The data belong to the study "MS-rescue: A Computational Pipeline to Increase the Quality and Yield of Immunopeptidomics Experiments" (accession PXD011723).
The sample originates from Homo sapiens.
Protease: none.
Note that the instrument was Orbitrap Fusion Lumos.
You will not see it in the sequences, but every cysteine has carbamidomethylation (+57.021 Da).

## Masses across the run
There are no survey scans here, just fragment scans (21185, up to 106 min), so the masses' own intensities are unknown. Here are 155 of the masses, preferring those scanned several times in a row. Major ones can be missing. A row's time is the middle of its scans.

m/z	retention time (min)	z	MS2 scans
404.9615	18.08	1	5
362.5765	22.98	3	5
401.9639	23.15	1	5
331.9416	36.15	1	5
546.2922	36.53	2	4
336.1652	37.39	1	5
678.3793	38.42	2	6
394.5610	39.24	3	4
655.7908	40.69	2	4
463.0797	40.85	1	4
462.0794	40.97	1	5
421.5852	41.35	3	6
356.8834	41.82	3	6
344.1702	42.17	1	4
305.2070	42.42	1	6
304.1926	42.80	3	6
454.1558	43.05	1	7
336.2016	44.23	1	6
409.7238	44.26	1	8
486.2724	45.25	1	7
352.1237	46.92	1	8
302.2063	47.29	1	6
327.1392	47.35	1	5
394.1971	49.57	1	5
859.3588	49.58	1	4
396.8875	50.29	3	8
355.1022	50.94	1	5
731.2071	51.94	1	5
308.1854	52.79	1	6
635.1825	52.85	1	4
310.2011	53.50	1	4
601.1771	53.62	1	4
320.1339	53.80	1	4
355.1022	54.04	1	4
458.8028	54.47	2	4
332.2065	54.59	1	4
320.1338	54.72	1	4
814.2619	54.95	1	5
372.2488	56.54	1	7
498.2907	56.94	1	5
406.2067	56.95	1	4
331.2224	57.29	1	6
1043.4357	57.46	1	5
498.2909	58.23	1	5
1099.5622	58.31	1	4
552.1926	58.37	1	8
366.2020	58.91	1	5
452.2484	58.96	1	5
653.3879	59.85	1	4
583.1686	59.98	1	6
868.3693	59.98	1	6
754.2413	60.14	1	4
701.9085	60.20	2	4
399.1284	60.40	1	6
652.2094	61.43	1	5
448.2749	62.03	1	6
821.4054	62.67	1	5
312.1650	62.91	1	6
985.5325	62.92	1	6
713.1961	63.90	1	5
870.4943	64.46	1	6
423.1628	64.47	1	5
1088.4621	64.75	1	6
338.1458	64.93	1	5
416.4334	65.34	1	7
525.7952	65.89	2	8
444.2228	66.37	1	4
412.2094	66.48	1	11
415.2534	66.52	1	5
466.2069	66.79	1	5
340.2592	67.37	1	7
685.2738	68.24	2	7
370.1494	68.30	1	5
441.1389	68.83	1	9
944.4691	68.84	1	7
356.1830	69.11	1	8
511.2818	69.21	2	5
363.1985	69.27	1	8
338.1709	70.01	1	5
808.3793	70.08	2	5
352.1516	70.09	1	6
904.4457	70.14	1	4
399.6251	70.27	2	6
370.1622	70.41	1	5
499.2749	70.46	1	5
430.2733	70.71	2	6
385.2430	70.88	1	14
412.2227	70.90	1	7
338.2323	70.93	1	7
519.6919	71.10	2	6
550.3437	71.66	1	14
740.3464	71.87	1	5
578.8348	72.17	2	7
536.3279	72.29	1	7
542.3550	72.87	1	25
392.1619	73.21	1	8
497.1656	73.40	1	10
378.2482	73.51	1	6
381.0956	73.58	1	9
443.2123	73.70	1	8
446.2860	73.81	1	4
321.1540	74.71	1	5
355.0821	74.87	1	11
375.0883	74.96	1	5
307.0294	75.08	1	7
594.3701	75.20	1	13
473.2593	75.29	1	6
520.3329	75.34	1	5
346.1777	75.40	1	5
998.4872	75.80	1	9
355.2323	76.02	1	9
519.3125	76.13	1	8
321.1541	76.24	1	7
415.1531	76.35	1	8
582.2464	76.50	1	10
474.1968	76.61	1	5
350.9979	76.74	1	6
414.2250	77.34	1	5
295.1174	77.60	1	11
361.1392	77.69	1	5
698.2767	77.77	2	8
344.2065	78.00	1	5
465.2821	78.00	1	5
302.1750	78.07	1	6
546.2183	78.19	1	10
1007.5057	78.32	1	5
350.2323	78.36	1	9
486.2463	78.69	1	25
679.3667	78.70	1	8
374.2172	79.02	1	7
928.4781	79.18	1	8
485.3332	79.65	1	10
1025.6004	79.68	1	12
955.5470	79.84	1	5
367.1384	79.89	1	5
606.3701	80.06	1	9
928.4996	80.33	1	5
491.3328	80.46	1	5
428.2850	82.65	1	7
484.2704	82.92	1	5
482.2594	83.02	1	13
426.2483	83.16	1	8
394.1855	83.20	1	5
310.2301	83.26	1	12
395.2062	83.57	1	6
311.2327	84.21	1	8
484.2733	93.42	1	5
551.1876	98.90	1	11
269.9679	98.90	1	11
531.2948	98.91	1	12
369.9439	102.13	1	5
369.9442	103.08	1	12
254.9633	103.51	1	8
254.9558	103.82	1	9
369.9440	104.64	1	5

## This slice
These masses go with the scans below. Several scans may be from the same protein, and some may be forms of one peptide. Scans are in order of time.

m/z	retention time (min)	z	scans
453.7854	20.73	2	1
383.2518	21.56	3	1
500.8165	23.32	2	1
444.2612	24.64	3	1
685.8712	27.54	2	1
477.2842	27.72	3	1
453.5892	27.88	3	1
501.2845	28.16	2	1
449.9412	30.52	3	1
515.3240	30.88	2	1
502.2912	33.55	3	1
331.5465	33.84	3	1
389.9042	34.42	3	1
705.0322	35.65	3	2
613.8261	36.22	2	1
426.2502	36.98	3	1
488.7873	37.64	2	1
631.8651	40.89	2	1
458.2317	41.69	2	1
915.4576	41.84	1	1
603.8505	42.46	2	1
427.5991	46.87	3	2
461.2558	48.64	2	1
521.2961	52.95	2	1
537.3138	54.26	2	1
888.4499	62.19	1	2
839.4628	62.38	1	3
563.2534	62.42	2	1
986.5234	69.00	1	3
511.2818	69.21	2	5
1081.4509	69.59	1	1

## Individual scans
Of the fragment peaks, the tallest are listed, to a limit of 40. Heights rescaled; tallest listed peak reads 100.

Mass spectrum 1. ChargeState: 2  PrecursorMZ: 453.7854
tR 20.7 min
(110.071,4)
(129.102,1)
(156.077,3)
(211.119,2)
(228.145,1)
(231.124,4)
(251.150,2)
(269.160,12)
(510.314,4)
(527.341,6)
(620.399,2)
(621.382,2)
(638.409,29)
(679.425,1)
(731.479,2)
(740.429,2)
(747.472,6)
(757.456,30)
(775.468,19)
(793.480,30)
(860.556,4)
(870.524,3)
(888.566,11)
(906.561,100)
Peaks accounted for: 110.071 [Imm-H]; 211.119 [b2-NH3]; 228.145 [b2]; 251.150 [y2-H2O]; 269.160 [y2]; 510.314 [b5]; 620.399 [b6-H2O]; 621.382 [b6-NH3]; 638.409 [b6]; 679.425 [y6]; 747.472 [a7]; 757.456 [b7-H2O]; 775.468 [b7]; 906.561 [precursor]
Suggested sequence: ARGPKKHL 98%

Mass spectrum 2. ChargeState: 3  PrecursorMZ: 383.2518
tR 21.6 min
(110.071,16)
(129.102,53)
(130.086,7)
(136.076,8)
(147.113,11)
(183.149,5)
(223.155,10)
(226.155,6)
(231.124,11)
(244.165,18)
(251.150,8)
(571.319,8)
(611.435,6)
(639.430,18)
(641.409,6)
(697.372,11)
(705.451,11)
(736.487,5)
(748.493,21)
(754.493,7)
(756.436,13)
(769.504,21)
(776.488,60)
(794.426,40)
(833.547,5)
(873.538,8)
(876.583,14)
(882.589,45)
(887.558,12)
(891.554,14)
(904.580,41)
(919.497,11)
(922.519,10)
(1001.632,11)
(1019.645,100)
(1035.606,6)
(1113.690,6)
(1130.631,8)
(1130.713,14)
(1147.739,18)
Peaks accounted for: 110.071 [Imm-H]; 129.102 [y1-H2O]; 130.086 [y1-NH3]; 147.113 [y1]; 223.155 [internal-HL-CO]; 226.155 [y2-H2O]; 244.165 [y2]; 251.150 [internal-HL]; 641.409 [y6]; 769.504 [y7]; 833.547 [b7]; 876.583 [a8]; 882.589 [y8]; 887.558 [b8-NH3]; 904.580 [b8]; 1001.632 [b9]; 1019.645 [y9]; 1147.739 [precursor]
Suggested sequence: KHLKRVAAPK 99%

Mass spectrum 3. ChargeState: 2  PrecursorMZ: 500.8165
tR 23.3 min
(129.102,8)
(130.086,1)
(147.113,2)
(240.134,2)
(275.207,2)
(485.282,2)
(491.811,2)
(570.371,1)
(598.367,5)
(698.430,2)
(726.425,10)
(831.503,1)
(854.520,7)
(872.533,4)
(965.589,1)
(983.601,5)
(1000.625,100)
Peaks accounted for: 129.102 [y1-H2O]; 130.086 [y1-NH3]; 147.113 [y1]; 275.207 [y2]; 485.282 [b4]; 491.811 [precursor-H2O^2]; 570.371 [a5]; 598.367 [b5]; 698.430 [a6]; 726.425 [b6]; 854.520 [b7]; 872.533 [y7]; 1000.625 [precursor]
Suggested sequence: KRAELQKK 55%; alternatively RLSGALQKK 35%
Different peptides fit this precursor.

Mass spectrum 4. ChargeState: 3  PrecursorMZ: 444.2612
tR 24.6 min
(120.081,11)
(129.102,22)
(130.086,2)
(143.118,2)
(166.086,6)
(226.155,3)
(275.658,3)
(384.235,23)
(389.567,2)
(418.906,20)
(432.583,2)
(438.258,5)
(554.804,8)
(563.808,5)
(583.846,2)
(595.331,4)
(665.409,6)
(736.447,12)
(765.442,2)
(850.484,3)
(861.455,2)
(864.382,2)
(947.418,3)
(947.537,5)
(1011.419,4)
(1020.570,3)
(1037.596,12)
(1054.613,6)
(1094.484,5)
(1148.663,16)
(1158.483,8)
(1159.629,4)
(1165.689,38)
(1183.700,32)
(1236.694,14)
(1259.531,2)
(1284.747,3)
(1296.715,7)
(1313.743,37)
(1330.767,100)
Peaks accounted for: 120.081 [Imm-F]; 166.086 [y1]; 384.235 [b3]; 438.258 [precursor-H2O^3]; 595.331 [b5]; 665.409 [y5]; 736.447 [y6]; 850.484 [y7]; 947.537 [y8]; 1020.570 [b9-NH3]; 1037.596 [b9]; 1148.663 [b10-NH3]; 1165.689 [b10]; 1330.767 [precursor]
Suggested sequence: RLNPNASRKKF 99%

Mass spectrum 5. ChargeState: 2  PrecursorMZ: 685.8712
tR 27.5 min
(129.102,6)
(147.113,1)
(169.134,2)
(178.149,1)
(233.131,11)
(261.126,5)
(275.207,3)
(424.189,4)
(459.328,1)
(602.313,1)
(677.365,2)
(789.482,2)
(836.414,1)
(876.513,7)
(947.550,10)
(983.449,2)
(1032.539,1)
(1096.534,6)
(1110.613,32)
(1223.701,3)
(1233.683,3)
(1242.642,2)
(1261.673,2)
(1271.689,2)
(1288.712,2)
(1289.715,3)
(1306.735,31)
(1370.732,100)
Peaks accounted for: 129.102 [y1-H2O]; 147.113 [y1]; 233.131 [a2]; 261.126 [b2]; 275.207 [y2]; 424.189 [b3]; 459.328 [y4]; 789.482 [y7]; 876.513 [y8]; 947.550 [y9]; 983.449 [b9]; 1032.539 [b10-CH4SO]; 1096.534 [b10]; 1110.613 [y10]; 1223.701 [y11]; 1370.732 [precursor]
Suggested sequence: M(+15.99)IYASSKDAIKK 99%

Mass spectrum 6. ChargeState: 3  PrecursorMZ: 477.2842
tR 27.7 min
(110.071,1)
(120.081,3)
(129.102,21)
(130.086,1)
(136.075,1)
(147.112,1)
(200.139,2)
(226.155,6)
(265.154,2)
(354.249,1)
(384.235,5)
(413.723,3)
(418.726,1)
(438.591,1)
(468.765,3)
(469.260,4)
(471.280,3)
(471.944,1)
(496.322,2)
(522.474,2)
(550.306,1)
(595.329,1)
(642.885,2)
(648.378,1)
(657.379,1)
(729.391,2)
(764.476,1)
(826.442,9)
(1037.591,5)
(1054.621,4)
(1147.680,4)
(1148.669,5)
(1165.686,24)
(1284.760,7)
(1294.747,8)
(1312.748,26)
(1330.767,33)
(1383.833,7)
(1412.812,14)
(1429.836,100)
Against scan 4, this peptide measures about 99.07 Da heavier. Recurring here: scan 4's b3, b5, b9 and b10. Shifted by that mass: scan 4's y1 to 265.154 (y2 here), y5 to 764.476 (y6 here).
Peaks accounted for: 120.081 [Imm-F]; 265.154 [y2]; 384.235 [b3]; 471.280 [precursor-H2O^3]; 595.329 [b5]; 764.476 [y6]; 1037.591 [b9]; 1147.680 [b10-H2O]; 1148.669 [b10-NH3]; 1165.686 [b10]; 1284.760 [a11]; 1294.747 [b11-H2O]; 1312.748 [b11]; 1429.836 [precursor]
Suggested sequence: RLNPNASRKKFV 99%

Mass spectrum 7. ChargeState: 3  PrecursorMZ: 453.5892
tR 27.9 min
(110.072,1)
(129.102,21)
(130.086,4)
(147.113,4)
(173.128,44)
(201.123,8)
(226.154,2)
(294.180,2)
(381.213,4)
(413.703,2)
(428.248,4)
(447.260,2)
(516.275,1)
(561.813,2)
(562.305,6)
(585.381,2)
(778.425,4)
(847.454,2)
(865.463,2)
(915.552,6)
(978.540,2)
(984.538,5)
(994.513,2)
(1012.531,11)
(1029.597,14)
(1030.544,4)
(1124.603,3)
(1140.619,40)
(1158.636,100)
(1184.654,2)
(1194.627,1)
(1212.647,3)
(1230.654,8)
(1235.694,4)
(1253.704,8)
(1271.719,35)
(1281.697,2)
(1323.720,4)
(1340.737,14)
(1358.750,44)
Peaks accounted for: 110.072 [Imm-H]; 129.102 [y1-H2O]; 130.086 [y1-NH3]; 147.113 [y1]; 173.128 [a2]; 201.123 [b2]; 294.180 [y2]; 381.213 [y3]; 915.552 [y7]; 978.540 [b8]; 1029.597 [y8]; 1140.619 [y9-H2O]; 1158.636 [y9]; 1184.654 [a10]; 1194.627 [b10-H2O]; 1212.647 [b10]; 1253.704 [y10-H2O]; 1271.719 [y10]; 1358.750 [precursor]
Suggested sequence: SLENHRIKSFK 98%

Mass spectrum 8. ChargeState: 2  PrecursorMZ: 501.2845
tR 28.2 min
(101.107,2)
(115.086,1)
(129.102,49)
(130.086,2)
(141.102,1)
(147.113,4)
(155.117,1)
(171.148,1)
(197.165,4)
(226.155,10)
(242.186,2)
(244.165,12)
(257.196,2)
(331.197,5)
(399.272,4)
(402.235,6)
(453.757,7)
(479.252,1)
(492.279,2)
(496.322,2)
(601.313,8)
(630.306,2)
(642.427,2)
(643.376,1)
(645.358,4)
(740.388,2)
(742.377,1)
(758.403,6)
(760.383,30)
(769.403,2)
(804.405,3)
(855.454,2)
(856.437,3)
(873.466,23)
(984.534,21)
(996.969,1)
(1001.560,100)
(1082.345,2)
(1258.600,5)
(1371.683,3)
Peaks accounted for: 101.107 [a1]; 129.102 [y1-H2O]; 130.086 [y1-NH3]; 147.113 [y1]; 226.155 [y2-H2O]; 242.186 [b2]; 244.165 [y2]; 331.197 [y3]; 492.279 [precursor-H2O^2]; 645.358 [y6]; 740.388 [b7-H2O]; 742.377 [y7-H2O]; 758.403 [b7]; 760.383 [y7]; 855.454 [b8]; 856.437 [y8-NH3]; 873.466 [y8]; 1001.560 [precursor]
Suggested sequence: KIDSNISPK 60%; alternatively KLDSQVSPK 40%
Different peptides fit this precursor.

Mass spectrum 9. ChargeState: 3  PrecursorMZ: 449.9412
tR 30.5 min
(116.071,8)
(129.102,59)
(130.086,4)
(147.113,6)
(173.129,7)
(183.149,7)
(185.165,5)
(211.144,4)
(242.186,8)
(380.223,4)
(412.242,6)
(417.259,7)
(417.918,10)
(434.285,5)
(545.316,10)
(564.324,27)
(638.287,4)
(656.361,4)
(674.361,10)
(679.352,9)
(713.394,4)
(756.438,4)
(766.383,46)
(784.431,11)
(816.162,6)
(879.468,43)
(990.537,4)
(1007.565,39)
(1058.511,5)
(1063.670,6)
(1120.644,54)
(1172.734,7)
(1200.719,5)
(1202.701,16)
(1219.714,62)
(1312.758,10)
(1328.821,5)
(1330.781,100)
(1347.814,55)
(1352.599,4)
Peaks accounted for: 129.102 [y1-H2O]; 130.086 [y1-NH3]; 147.113 [y1]; 211.144 [b2-NH3]; 242.186 [internal-LK]; 564.324 [y4]; 679.352 [y5]; 766.383 [y6]; 879.468 [y7]; 990.537 [y8-NH3]; 1007.565 [y8]; 1120.644 [y9]; 1219.714 [y10]; 1347.814 [precursor]
Suggested sequence: KVLKISDNRFK 99%

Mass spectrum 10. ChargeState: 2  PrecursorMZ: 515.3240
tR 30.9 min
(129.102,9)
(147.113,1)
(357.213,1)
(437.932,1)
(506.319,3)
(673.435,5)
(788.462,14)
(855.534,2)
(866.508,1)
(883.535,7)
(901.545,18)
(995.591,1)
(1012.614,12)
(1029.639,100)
Peaks accounted for: 129.102 [y1-H2O]; 147.113 [y1]; 357.213 [b3]; 506.319 [precursor-H2O^2]; 673.435 [y6]; 788.462 [y7]; 855.534 [a8]; 866.508 [b8-NH3]; 883.535 [b8]; 901.545 [y8]; 1029.639 [precursor]
Suggested sequence: KLDGSRLIK 95%

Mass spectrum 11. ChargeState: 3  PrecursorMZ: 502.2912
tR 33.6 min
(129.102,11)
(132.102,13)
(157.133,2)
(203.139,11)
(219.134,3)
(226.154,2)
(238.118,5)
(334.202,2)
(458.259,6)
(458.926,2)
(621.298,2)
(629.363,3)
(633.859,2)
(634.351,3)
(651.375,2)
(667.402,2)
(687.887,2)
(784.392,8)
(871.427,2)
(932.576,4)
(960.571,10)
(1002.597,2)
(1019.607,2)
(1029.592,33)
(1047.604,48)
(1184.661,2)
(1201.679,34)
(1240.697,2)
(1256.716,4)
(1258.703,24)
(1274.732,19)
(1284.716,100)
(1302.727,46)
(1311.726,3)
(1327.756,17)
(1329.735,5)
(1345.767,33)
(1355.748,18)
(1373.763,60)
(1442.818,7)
Peaks accounted for: -
Suggested sequence: none found

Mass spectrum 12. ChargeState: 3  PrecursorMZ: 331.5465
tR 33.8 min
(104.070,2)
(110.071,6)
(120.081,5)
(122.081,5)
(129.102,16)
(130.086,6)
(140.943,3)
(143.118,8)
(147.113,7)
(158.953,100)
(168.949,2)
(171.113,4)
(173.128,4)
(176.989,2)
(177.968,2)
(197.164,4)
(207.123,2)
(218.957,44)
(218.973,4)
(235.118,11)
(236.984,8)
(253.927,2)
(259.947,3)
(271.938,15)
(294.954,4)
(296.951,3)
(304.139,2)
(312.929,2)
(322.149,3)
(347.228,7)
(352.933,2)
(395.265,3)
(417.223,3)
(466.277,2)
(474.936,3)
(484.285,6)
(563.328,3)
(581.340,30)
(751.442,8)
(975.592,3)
Peaks accounted for: 110.071 [Imm-H]; 129.102 [y1-H2O]; 130.086 [y1-NH3]; 147.113 [y1]; 304.139 [internal-PHS-H2O]; 322.149 [internal-PHS]; 347.228 [y3]; 395.265 [b4-NH3]; 466.277 [y4-H2O]; 484.285 [y4]; 563.328 [y5-H2O]; 581.340 [y5]; 751.442 [y7]
Suggested sequence: KIGLPHSIK 99%

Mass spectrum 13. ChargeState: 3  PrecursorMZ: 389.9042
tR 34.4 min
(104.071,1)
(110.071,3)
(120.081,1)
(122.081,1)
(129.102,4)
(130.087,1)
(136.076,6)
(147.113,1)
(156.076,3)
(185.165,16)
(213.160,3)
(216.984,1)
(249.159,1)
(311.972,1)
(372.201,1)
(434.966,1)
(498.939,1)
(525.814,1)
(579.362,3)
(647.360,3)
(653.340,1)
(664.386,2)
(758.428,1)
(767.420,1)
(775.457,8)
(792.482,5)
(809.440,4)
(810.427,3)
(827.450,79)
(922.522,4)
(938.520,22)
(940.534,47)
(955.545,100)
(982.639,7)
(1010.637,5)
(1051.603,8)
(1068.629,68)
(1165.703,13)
Peaks accounted for: 129.102 [y1-H2O]; 130.087 [y1-NH3]; 136.076 [Imm-Y]; 147.113 [y1]; 185.165 [a2]; 213.160 [b2]; 579.362 [y4]; 775.457 [y6-NH3]; 792.482 [y6]; 938.520 [y7-NH3]; 955.545 [y7]; 1051.603 [y8-NH3]; 1068.629 [y8]
Suggested sequence: VIYGRYLRK 99%

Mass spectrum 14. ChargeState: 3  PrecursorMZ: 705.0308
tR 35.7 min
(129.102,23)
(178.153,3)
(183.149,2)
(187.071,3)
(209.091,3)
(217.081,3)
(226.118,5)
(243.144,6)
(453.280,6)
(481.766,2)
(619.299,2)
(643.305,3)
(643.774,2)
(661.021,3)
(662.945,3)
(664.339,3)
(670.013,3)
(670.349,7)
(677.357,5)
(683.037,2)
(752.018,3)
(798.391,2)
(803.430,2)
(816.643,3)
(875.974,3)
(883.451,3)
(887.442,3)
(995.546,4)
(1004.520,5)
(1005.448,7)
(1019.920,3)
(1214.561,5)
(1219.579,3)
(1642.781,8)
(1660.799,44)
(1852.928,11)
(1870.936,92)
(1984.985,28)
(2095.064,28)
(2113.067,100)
Peaks accounted for: 187.071 [internal-GE]; 217.081 [y2-H2O]; 226.118 [b2-NH3]; 243.144 [b2]; 453.280 [b4]; 619.299 [y6]; 803.430 [b14-NH3^2]; 875.974 [b15^2]; 887.442 [y16^2]; 995.546 [b9]; 1004.520 [b18^2]; 1005.448 [y9]; 1219.579 [y11]; 1642.781 [y15-H2O]; 1660.799 [y15]; 1852.928 [y17-H2O]; 1870.936 [y17]; 1984.985 [y18]; 2113.067 [precursor]
Suggested sequence: KNPLPSKETIEQEKQAGES 99%

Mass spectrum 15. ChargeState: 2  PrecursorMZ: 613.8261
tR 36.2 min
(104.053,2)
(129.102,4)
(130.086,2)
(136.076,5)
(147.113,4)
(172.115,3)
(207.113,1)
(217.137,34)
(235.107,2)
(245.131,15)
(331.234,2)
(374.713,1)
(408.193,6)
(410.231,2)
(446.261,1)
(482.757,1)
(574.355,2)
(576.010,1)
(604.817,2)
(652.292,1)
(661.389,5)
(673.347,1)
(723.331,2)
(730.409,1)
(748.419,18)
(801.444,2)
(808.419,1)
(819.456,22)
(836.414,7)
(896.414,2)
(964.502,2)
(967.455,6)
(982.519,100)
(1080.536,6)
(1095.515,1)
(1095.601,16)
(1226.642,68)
Peaks accounted for: 104.053 [Imm-M]; 129.102 [y1-H2O]; 130.086 [y1-NH3]; 136.076 [Imm-Y]; 147.113 [y1]; 207.113 [internal-YA-CO]; 217.137 [a2]; 235.107 [internal-YA]; 245.131 [b2]; 331.234 [y3]; 374.713 [y7^2]; 408.193 [b3]; 410.231 [y8^2]; 446.261 [y4]; 482.757 [y9-H2O^2]; 574.355 [y5]; 604.817 [precursor-H2O^2]; 661.389 [y6]; 730.409 [y7-H2O]; 748.419 [y7]; 801.444 [y8-H2O]; 819.456 [y8]; 896.414 [b8]; 964.502 [y9-H2O]; 967.455 [b9]; 982.519 [y9]; 1080.536 [b10]; 1095.601 [y10]; 1226.642 [precursor]
Suggested sequence: MIYASSKDAIK 99%

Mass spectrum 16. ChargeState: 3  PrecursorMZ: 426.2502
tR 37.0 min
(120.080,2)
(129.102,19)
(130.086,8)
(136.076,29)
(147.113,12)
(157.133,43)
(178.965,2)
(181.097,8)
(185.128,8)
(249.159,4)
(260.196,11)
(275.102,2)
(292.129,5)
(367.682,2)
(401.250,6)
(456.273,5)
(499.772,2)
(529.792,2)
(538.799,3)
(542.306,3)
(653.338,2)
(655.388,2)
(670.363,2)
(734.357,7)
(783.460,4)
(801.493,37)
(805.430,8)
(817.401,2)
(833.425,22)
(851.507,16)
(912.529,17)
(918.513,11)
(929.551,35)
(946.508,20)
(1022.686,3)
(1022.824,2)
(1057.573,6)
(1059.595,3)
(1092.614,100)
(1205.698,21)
Peaks accounted for: 129.102 [y1-H2O]; 130.086 [y1-NH3]; 136.076 [Imm-Y]; 147.113 [y1]; 157.133 [a2]; 185.128 [b2]; 260.196 [y2]; 292.129 [internal-YQ]; 401.250 [y7^2]; 456.273 [y8-H2O^2]; 801.493 [y7]; 912.529 [y8-NH3]; 929.551 [y8]; 1092.614 [y9]; 1205.698 [y10]
Suggested sequence: ALYQSQRAVLK 99%

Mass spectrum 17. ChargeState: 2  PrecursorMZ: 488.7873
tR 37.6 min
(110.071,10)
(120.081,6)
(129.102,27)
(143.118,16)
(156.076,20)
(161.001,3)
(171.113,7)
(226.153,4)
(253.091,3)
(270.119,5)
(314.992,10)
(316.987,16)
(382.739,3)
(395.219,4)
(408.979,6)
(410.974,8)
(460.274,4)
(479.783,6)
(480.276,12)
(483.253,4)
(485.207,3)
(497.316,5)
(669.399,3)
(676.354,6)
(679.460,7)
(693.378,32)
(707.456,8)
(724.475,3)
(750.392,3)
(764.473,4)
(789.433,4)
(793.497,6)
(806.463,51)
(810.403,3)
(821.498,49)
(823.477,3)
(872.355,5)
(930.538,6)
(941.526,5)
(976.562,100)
Peaks accounted for: 110.071 [Imm-H]; 143.118 [a2]; 156.076 [y1]; 171.113 [b2]; 253.091 [y2-NH3]; 270.119 [y2]; 395.219 [y7-NH3^2]; 460.274 [y8^2]; 479.783 [precursor-H2O^2]; 480.276 [precursor-NH3^2]; 497.316 [b5]; 676.354 [y6-NH3]; 679.460 [a7]; 693.378 [y6]; 707.456 [b7]; 789.433 [y7-NH3]; 806.463 [y7]; 821.498 [b8]; 976.562 [precursor]
Suggested sequence: GLLGRPINH 99%

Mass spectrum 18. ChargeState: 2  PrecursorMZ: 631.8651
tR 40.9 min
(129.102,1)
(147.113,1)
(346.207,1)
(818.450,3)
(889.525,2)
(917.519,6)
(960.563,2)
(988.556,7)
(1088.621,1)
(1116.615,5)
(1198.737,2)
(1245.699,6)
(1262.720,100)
Peaks accounted for: 129.102 [y1-H2O]; 147.113 [y1]; 346.207 [y3]; 818.450 [b8]; 889.525 [a9]; 917.519 [b9]; 960.563 [a10]; 988.556 [b10]; 1088.621 [a11]; 1116.615 [b11]; 1262.720 [precursor]
Suggested sequence: RLYGLGTGVAQK 90%

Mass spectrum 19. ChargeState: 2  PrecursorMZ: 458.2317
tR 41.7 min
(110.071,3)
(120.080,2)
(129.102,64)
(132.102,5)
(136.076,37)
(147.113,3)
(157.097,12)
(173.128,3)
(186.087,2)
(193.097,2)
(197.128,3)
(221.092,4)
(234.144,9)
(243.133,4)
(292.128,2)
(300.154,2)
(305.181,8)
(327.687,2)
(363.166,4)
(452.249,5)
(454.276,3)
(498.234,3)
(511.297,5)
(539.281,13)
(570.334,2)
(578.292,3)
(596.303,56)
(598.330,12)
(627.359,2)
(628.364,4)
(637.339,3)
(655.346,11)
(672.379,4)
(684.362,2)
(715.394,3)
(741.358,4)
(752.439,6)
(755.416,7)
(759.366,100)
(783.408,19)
Peaks accounted for: 120.080 [Imm-F]; 129.102 [a2]; 136.076 [Imm-Y]; 147.113 [y1]; 157.097 [b2]; 193.097 [internal-YG-CO]; 221.092 [internal-YG]; 234.144 [y2]; 292.128 [internal-GSF]; 305.181 [y3]; 363.166 [internal-GSFA]; 452.249 [y4]; 539.281 [y5]; 578.292 [y6-H2O]; 596.303 [y6]; 741.358 [y7-H2O]; 759.366 [y7]
Suggested sequence: GVYGSFASK 99%

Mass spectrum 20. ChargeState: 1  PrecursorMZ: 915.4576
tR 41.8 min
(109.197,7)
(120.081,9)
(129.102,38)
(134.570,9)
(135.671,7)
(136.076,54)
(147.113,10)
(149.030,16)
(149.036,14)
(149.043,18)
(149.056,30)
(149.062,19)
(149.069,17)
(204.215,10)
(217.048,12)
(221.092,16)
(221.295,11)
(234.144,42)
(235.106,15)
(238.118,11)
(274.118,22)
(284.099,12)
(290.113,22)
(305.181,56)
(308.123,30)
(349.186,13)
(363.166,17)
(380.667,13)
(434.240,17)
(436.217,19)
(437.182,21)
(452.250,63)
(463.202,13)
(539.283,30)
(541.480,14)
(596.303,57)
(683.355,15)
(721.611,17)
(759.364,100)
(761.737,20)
Same neutral mass as scan 19, at another charge and at about the same time. Shared peaks include that scan's y1, y2, y3, y4, y5, y6 and y7.
Peaks accounted for: 120.081 [Imm-F]; 129.102 [a2]; 136.076 [Imm-Y]; 147.113 [y1]; 221.092 [internal-YG]; 234.144 [y2]; 235.106 [internal-SF]; 290.113 [internal-YGS-H2O]; 305.181 [y3]; 308.123 [internal-YGS]; 363.166 [internal-GSFA]; 434.240 [y4-H2O]; 452.250 [y4]; 539.283 [y5]; 596.303 [y6]; 759.364 [y7]
Suggested sequence: GVYGSFASK 99%

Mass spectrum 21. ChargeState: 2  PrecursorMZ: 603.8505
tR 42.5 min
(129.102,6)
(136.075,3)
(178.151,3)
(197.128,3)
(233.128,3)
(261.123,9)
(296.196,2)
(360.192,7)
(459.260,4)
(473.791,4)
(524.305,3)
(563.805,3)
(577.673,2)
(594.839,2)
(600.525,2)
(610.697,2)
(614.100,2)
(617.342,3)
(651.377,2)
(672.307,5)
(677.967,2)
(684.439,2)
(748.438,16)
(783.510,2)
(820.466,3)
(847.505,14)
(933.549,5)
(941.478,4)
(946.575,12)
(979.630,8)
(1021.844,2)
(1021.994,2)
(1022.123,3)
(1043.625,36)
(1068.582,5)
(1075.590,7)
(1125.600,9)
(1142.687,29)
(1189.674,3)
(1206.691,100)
Peaks accounted for: 136.075 [Imm-Y]; 233.128 [a2]; 261.123 [b2]; 296.196 [internal-PVV]; 360.192 [b3]; 459.260 [b4]; 473.791 [y9^2]; 594.839 [precursor-H2O^2]; 684.439 [y7-CH4SO]; 748.438 [y7]; 783.510 [y8-CH4SO]; 847.505 [y8]; 946.575 [y9]; 979.630 [y10-CH4SO]; 1043.625 [y10]; 1075.590 [b10]; 1206.691 [precursor]
Suggested sequence: YPVVGGKKM(+15.99)VL 95%

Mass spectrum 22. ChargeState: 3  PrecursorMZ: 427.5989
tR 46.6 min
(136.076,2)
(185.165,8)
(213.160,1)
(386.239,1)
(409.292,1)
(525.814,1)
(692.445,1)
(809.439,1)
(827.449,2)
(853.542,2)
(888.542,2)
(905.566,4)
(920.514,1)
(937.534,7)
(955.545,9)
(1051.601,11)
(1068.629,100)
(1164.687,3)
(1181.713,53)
Compared with scan 13, the neutral mass is about 113.08 Da heavier. Recurring here: that scan's b2. Moved by the same mass: that scan's y4 to 692.445 (y5 here), y6 to 905.566 (y7 here), y7 to 1068.629 (y8 here), y8 to 1181.713 (y9 here).
Peaks accounted for: 136.076 [Imm-Y]; 185.165 [a2]; 213.160 [b2]; 692.445 [y5]; 888.542 [y7-NH3]; 905.566 [y7]; 1051.601 [y8-NH3]; 1068.629 [y8]; 1164.687 [y9-NH3]; 1181.713 [y9]
Suggested sequence: VIYGRYLRKL 90%

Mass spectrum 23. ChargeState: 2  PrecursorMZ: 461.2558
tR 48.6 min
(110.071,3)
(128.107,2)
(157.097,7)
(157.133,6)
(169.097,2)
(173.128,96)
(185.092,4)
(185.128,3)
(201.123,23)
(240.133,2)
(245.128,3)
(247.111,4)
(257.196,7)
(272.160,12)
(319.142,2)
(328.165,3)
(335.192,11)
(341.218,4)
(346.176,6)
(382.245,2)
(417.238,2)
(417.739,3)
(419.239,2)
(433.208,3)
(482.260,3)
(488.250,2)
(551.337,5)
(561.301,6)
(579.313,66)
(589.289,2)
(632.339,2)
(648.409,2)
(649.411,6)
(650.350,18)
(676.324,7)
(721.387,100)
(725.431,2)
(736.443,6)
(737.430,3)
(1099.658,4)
Peaks accounted for: 157.133 [internal-IA-CO]; 169.097 [internal-AP]; 173.128 [a2]; 185.128 [internal-IA]; 201.123 [b2]; 240.133 [internal-AAP]; 245.128 [internal-PF]; 272.160 [b3]; 328.165 [internal-PFT-H2O]; 335.192 [y3]; 346.176 [internal-PFT]; 417.739 [y8^2]; 433.208 [internal-PFTS]; 482.260 [y4]; 561.301 [y5-H2O]; 579.313 [y5]; 632.339 [y6-H2O]; 650.350 [y6]; 721.387 [y7]
Suggested sequence: SIAAPFTSK 99%

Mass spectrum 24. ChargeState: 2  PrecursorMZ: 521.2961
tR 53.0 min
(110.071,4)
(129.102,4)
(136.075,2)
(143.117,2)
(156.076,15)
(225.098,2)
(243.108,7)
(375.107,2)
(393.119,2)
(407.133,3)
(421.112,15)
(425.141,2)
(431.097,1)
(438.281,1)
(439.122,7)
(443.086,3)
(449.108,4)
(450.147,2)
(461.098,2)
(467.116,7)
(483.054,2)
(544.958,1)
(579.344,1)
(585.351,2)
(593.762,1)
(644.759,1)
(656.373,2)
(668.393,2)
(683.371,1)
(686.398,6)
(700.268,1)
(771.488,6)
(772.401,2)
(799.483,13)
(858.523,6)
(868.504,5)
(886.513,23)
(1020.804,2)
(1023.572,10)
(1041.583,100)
Peaks accounted for: 110.071 [Imm-H]; 156.076 [y1]; 225.098 [y2-H2O]; 243.108 [y2]; 438.281 [b4]; 585.351 [b5]; 668.393 [b6-H2O]; 686.398 [b6]; 771.488 [a7]; 772.401 [y7]; 799.483 [b7]; 858.523 [a8]; 868.504 [b8-H2O]; 886.513 [b8]; 1041.583 [precursor]
Suggested sequence: RLPAFTLSH 99%

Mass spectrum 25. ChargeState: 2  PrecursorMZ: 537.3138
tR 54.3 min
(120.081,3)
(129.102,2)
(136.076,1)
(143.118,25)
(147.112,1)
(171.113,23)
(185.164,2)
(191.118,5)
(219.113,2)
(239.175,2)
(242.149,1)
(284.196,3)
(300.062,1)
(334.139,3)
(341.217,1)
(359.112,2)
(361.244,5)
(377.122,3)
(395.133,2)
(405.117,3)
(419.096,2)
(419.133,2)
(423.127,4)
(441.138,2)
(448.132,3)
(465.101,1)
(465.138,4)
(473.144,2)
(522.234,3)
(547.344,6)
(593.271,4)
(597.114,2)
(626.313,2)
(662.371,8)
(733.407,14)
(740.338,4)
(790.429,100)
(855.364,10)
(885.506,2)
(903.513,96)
Peaks accounted for: 129.102 [y1-H2O]; 143.118 [a2]; 147.112 [y1]; 171.113 [b2]; 242.149 [internal-IGA]; 284.196 [b3]; 341.217 [b4]; 361.244 [y3]; 547.344 [y5]; 662.371 [y6]; 733.407 [y7]; 790.429 [y8]; 885.506 [y9-H2O]; 903.513 [y9]
Suggested sequence: AVIGADSVTLK 99%
Probably mixed in: AFDFAAREM(+15.99) (2+, m/z 537.24): 219.113 [b2]; 334.139 [b3]; 522.234 [y4]; 593.271 [y5]; 740.338 [y6]; 855.364 [y7]

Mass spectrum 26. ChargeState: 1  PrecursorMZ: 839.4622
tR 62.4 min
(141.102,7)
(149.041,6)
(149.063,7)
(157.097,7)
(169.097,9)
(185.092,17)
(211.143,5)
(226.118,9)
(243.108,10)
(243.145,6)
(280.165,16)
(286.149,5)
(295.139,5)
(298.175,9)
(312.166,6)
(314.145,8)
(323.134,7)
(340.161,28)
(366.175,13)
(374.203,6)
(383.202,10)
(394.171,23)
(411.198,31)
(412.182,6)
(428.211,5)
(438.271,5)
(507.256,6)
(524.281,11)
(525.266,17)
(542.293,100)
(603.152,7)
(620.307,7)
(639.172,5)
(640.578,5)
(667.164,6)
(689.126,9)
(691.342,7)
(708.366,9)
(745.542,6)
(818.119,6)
Peaks accounted for: 157.097 [a2]; 185.092 [b2]; 226.118 [internal-PAG]; 243.108 [internal-AGN]; 298.175 [b3]; 314.145 [internal-AGNA]; 340.161 [internal-PAGN]; 374.203 [y4]; 411.198 [internal-PAGNA]; 428.211 [y5-NH3]; 525.266 [y6-NH3]; 542.293 [y6]; 620.307 [b7-NH3]; 691.342 [b8-NH3]; 708.366 [b8]
Suggested sequence: SPLPAGNAL 95%

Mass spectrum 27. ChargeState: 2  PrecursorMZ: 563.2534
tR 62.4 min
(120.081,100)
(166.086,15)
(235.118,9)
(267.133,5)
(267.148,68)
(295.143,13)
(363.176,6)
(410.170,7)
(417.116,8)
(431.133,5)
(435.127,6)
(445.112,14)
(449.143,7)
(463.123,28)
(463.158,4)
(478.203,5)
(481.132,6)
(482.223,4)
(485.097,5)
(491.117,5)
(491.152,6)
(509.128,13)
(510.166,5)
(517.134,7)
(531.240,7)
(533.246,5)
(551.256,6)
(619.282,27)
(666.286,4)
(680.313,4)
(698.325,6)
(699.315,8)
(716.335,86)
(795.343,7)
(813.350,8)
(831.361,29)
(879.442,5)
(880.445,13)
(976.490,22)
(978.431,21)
Peaks accounted for: 120.081 [Imm-F]; 166.086 [y1]; 235.118 [internal-PH]; 267.133 [y2]; 267.148 [a2]; 295.143 [b2]; 363.176 [internal-PHQ]; 410.170 [b3]; 478.203 [internal-DPHQ]; 482.223 [y4]; 551.256 [internal-PHQST]; 619.282 [y5]; 698.325 [y6-H2O]; 699.315 [y6-NH3]; 716.335 [y6]; 813.350 [y7-H2O]; 831.361 [y7]; 978.431 [y8]
Suggested sequence: FFDPHQSTF 99%

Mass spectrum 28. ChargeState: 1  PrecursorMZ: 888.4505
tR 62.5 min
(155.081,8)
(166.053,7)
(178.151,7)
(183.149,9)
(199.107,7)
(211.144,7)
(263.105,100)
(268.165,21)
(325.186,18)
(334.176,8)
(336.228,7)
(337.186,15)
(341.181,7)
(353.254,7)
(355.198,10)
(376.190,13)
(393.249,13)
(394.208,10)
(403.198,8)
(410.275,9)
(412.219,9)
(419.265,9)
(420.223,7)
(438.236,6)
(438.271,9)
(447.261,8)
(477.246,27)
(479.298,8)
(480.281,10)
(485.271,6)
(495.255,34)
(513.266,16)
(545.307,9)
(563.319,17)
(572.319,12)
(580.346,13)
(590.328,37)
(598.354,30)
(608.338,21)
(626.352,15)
Peaks accounted for: 155.081 [b2]; 166.053 [y1]; 183.149 [internal-PL-CO]; 199.107 [y2-CH4SO]; 211.144 [internal-PL]; 263.105 [y2]; 268.165 [b3]; 325.186 [b4]; 355.198 [internal-PLGS]; 376.190 [y3]; 394.208 [b5-H2O]; 412.219 [b5]; 485.271 [a6]; 495.255 [b6-H2O]; 513.266 [b6]; 598.354 [a7]; 608.338 [b7-H2O]; 626.352 [b7]
Suggested sequence: GPLGSTIPM(+15.99) 99%

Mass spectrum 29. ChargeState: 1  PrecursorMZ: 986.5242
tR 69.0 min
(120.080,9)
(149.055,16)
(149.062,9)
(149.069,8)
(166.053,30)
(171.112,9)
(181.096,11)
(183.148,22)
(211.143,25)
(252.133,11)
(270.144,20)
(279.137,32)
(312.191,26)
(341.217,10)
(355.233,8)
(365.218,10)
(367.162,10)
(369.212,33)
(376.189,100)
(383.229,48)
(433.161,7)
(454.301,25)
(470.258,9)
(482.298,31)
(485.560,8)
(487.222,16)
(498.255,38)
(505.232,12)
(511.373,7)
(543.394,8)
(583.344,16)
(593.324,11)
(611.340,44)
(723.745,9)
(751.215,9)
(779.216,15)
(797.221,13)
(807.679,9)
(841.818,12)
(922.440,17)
Peaks accounted for: 166.053 [y1]; 171.112 [internal-AV]; 183.148 [a2]; 211.143 [b2]; 252.133 [internal-PTA-H2O]; 270.144 [internal-PTA]; 279.137 [y2]; 312.191 [b3]; 355.233 [a4]; 365.218 [b4-H2O]; 369.212 [internal-PTAV]; 376.189 [y3]; 383.229 [b4]; 454.301 [a5]; 482.298 [b5]; 487.222 [y4-H2O]; 498.255 [internal-PTAVE]; 505.232 [y4]; 583.344 [a6]; 593.324 [b6-H2O]; 611.340 [b6]
Suggested sequence: LPTAVEPLM(+15.99) 99%

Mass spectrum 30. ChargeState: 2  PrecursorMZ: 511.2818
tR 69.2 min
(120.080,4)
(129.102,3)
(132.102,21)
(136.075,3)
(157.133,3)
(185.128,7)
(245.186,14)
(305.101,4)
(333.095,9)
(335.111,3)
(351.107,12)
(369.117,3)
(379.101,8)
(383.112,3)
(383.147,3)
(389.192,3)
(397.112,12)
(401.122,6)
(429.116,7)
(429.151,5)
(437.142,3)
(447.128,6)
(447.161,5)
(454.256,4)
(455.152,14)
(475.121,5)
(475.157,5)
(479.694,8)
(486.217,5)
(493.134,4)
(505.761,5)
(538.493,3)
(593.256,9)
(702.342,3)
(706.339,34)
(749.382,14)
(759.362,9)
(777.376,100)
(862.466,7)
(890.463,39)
Peaks accounted for: 132.102 [y1]; 136.075 [Imm-Y]; 157.133 [internal-IA-CO]; 185.128 [internal-IA]; 245.186 [y2]; 389.192 [b7^2]; 593.256 [b5]; 706.339 [b6]; 749.382 [a7]; 759.362 [b7-H2O]; 777.376 [b7]; 862.466 [a8]; 890.463 [b8]
Suggested sequence: KYEDGIALL 95%

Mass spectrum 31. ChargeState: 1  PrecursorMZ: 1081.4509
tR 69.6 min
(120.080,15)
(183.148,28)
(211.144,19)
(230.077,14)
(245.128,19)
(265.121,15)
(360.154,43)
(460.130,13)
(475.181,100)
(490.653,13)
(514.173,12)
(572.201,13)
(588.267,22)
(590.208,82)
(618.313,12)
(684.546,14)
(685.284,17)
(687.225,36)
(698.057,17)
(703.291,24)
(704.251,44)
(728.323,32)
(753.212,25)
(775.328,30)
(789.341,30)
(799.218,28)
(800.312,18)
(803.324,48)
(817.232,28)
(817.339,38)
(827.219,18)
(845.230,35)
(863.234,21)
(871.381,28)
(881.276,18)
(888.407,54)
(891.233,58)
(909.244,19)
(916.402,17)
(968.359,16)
Peaks accounted for: 120.080 [Imm-F]; 183.148 [a2]; 211.144 [b2]; 265.121 [y2]; 360.154 [internal-PFD]; 460.130 [internal-DDDN]; 475.181 [internal-PFDD]; 588.267 [b5]; 590.208 [internal-PFDDD]; 685.284 [b6-H2O]; 703.291 [b6]; 704.251 [internal-PFDDDN]; 789.341 [a7]; 800.312 [b7-NH3]; 817.339 [b7]; 888.407 [a8]; 916.402 [b8]; 968.359 [y8]
Suggested sequence: LPFDDDNVM(+15.99) 99%

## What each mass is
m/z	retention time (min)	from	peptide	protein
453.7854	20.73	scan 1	ARGPKKHL	RPS4X (or a close relative)
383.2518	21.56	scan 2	KHLKRVAAPK	RPS4X (or a close relative)
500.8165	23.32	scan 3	KRAELQKK (uncertain)	-
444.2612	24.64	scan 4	RLNPNASRKKF	NOB1
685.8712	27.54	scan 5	M(+15.99)IYASSKDAIKK	CFL1 (or a close relative)
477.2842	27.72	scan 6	RLNPNASRKKFV	NOB1
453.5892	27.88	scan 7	SLENHRIKSFK	KPNA3
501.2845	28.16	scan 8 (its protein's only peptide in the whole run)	KIDSNISPK (uncertain)	ESF1, if the peptide is right (rests on one peptide)
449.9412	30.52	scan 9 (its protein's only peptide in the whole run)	KVLKISDNRFK	ARFGEF1 (rests on one peptide)
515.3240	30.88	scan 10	KLDGSRLIK	RPS7
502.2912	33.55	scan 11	unlabelled	-
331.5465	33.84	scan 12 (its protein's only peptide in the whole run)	KIGLPHSIK	RBM39 (rests on one peptide)
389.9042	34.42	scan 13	VIYGRYLRK	ABCB10
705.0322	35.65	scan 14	KNPLPSKETIEQEKQAGES	TMSB4X
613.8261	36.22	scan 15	MIYASSKDAIK	CFL1 (or a close relative)
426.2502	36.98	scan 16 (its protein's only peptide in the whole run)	ALYQSQRAVLK	GOLGA2 (rests on one peptide)
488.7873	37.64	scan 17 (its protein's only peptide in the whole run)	GLLGRPINH	DET1 (rests on one peptide)
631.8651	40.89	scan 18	RLYGLGTGVAQK	CNOT8
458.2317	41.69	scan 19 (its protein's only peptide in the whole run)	GVYGSFASK	AZIN1 (rests on one peptide)
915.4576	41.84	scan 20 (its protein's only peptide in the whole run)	GVYGSFASK	AZIN1 (rests on one peptide)
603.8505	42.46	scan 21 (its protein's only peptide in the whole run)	YPVVGGKKM(+15.99)VL	NFATC1 (rests on one peptide)
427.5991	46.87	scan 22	VIYGRYLRKL	ABCB10
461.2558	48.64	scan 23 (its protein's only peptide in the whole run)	SIAAPFTSK	ATP13A1 (rests on one peptide)
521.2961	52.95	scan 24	RLPAFTLSH	NCLN
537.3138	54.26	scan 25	AVIGADSVTLK	UTP6
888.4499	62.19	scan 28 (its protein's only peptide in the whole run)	GPLGSTIPM(+15.99)	DAZAP2 (rests on one peptide)
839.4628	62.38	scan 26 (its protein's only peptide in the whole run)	SPLPAGNAL	TEDC1 (rests on one peptide)
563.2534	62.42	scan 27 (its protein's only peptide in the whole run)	FFDPHQSTF	PCNX3 (rests on one peptide)
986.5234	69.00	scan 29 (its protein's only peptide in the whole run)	LPTAVEPLM(+15.99)	PHF3 (rests on one peptide)
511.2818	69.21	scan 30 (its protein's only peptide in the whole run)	KYEDGIALL	ANAPC7 (rests on one peptide)
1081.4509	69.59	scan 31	LPFDDDNVM(+15.99)	MELK

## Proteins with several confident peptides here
- Scans 1 and 2: 2 peptides of Small ribosomal subunit protein eS4, X isoform (RPS4X, P62701). These scans cover residues 2-16 of its 263 residues. Each could also come from a close relative.
- Scans 4 and 6: 2 peptides of RNA-binding protein NOB1 (NOB1, Q9ULX3). These scans cover residues 398-409 of its 412 residues.
- Scans 5 and 15: 2 peptides of Cofilin-1 (CFL1, P23528). These scans cover residues 115-126 of its 166 residues. Each could also come from a close relative.
- Scans 13 and 22: 2 peptides of ATP-binding cassette sub-family B member 10, mitochondrial (ABCB10, Q9NRK6). These scans cover residues 330-339 of its 738 residues.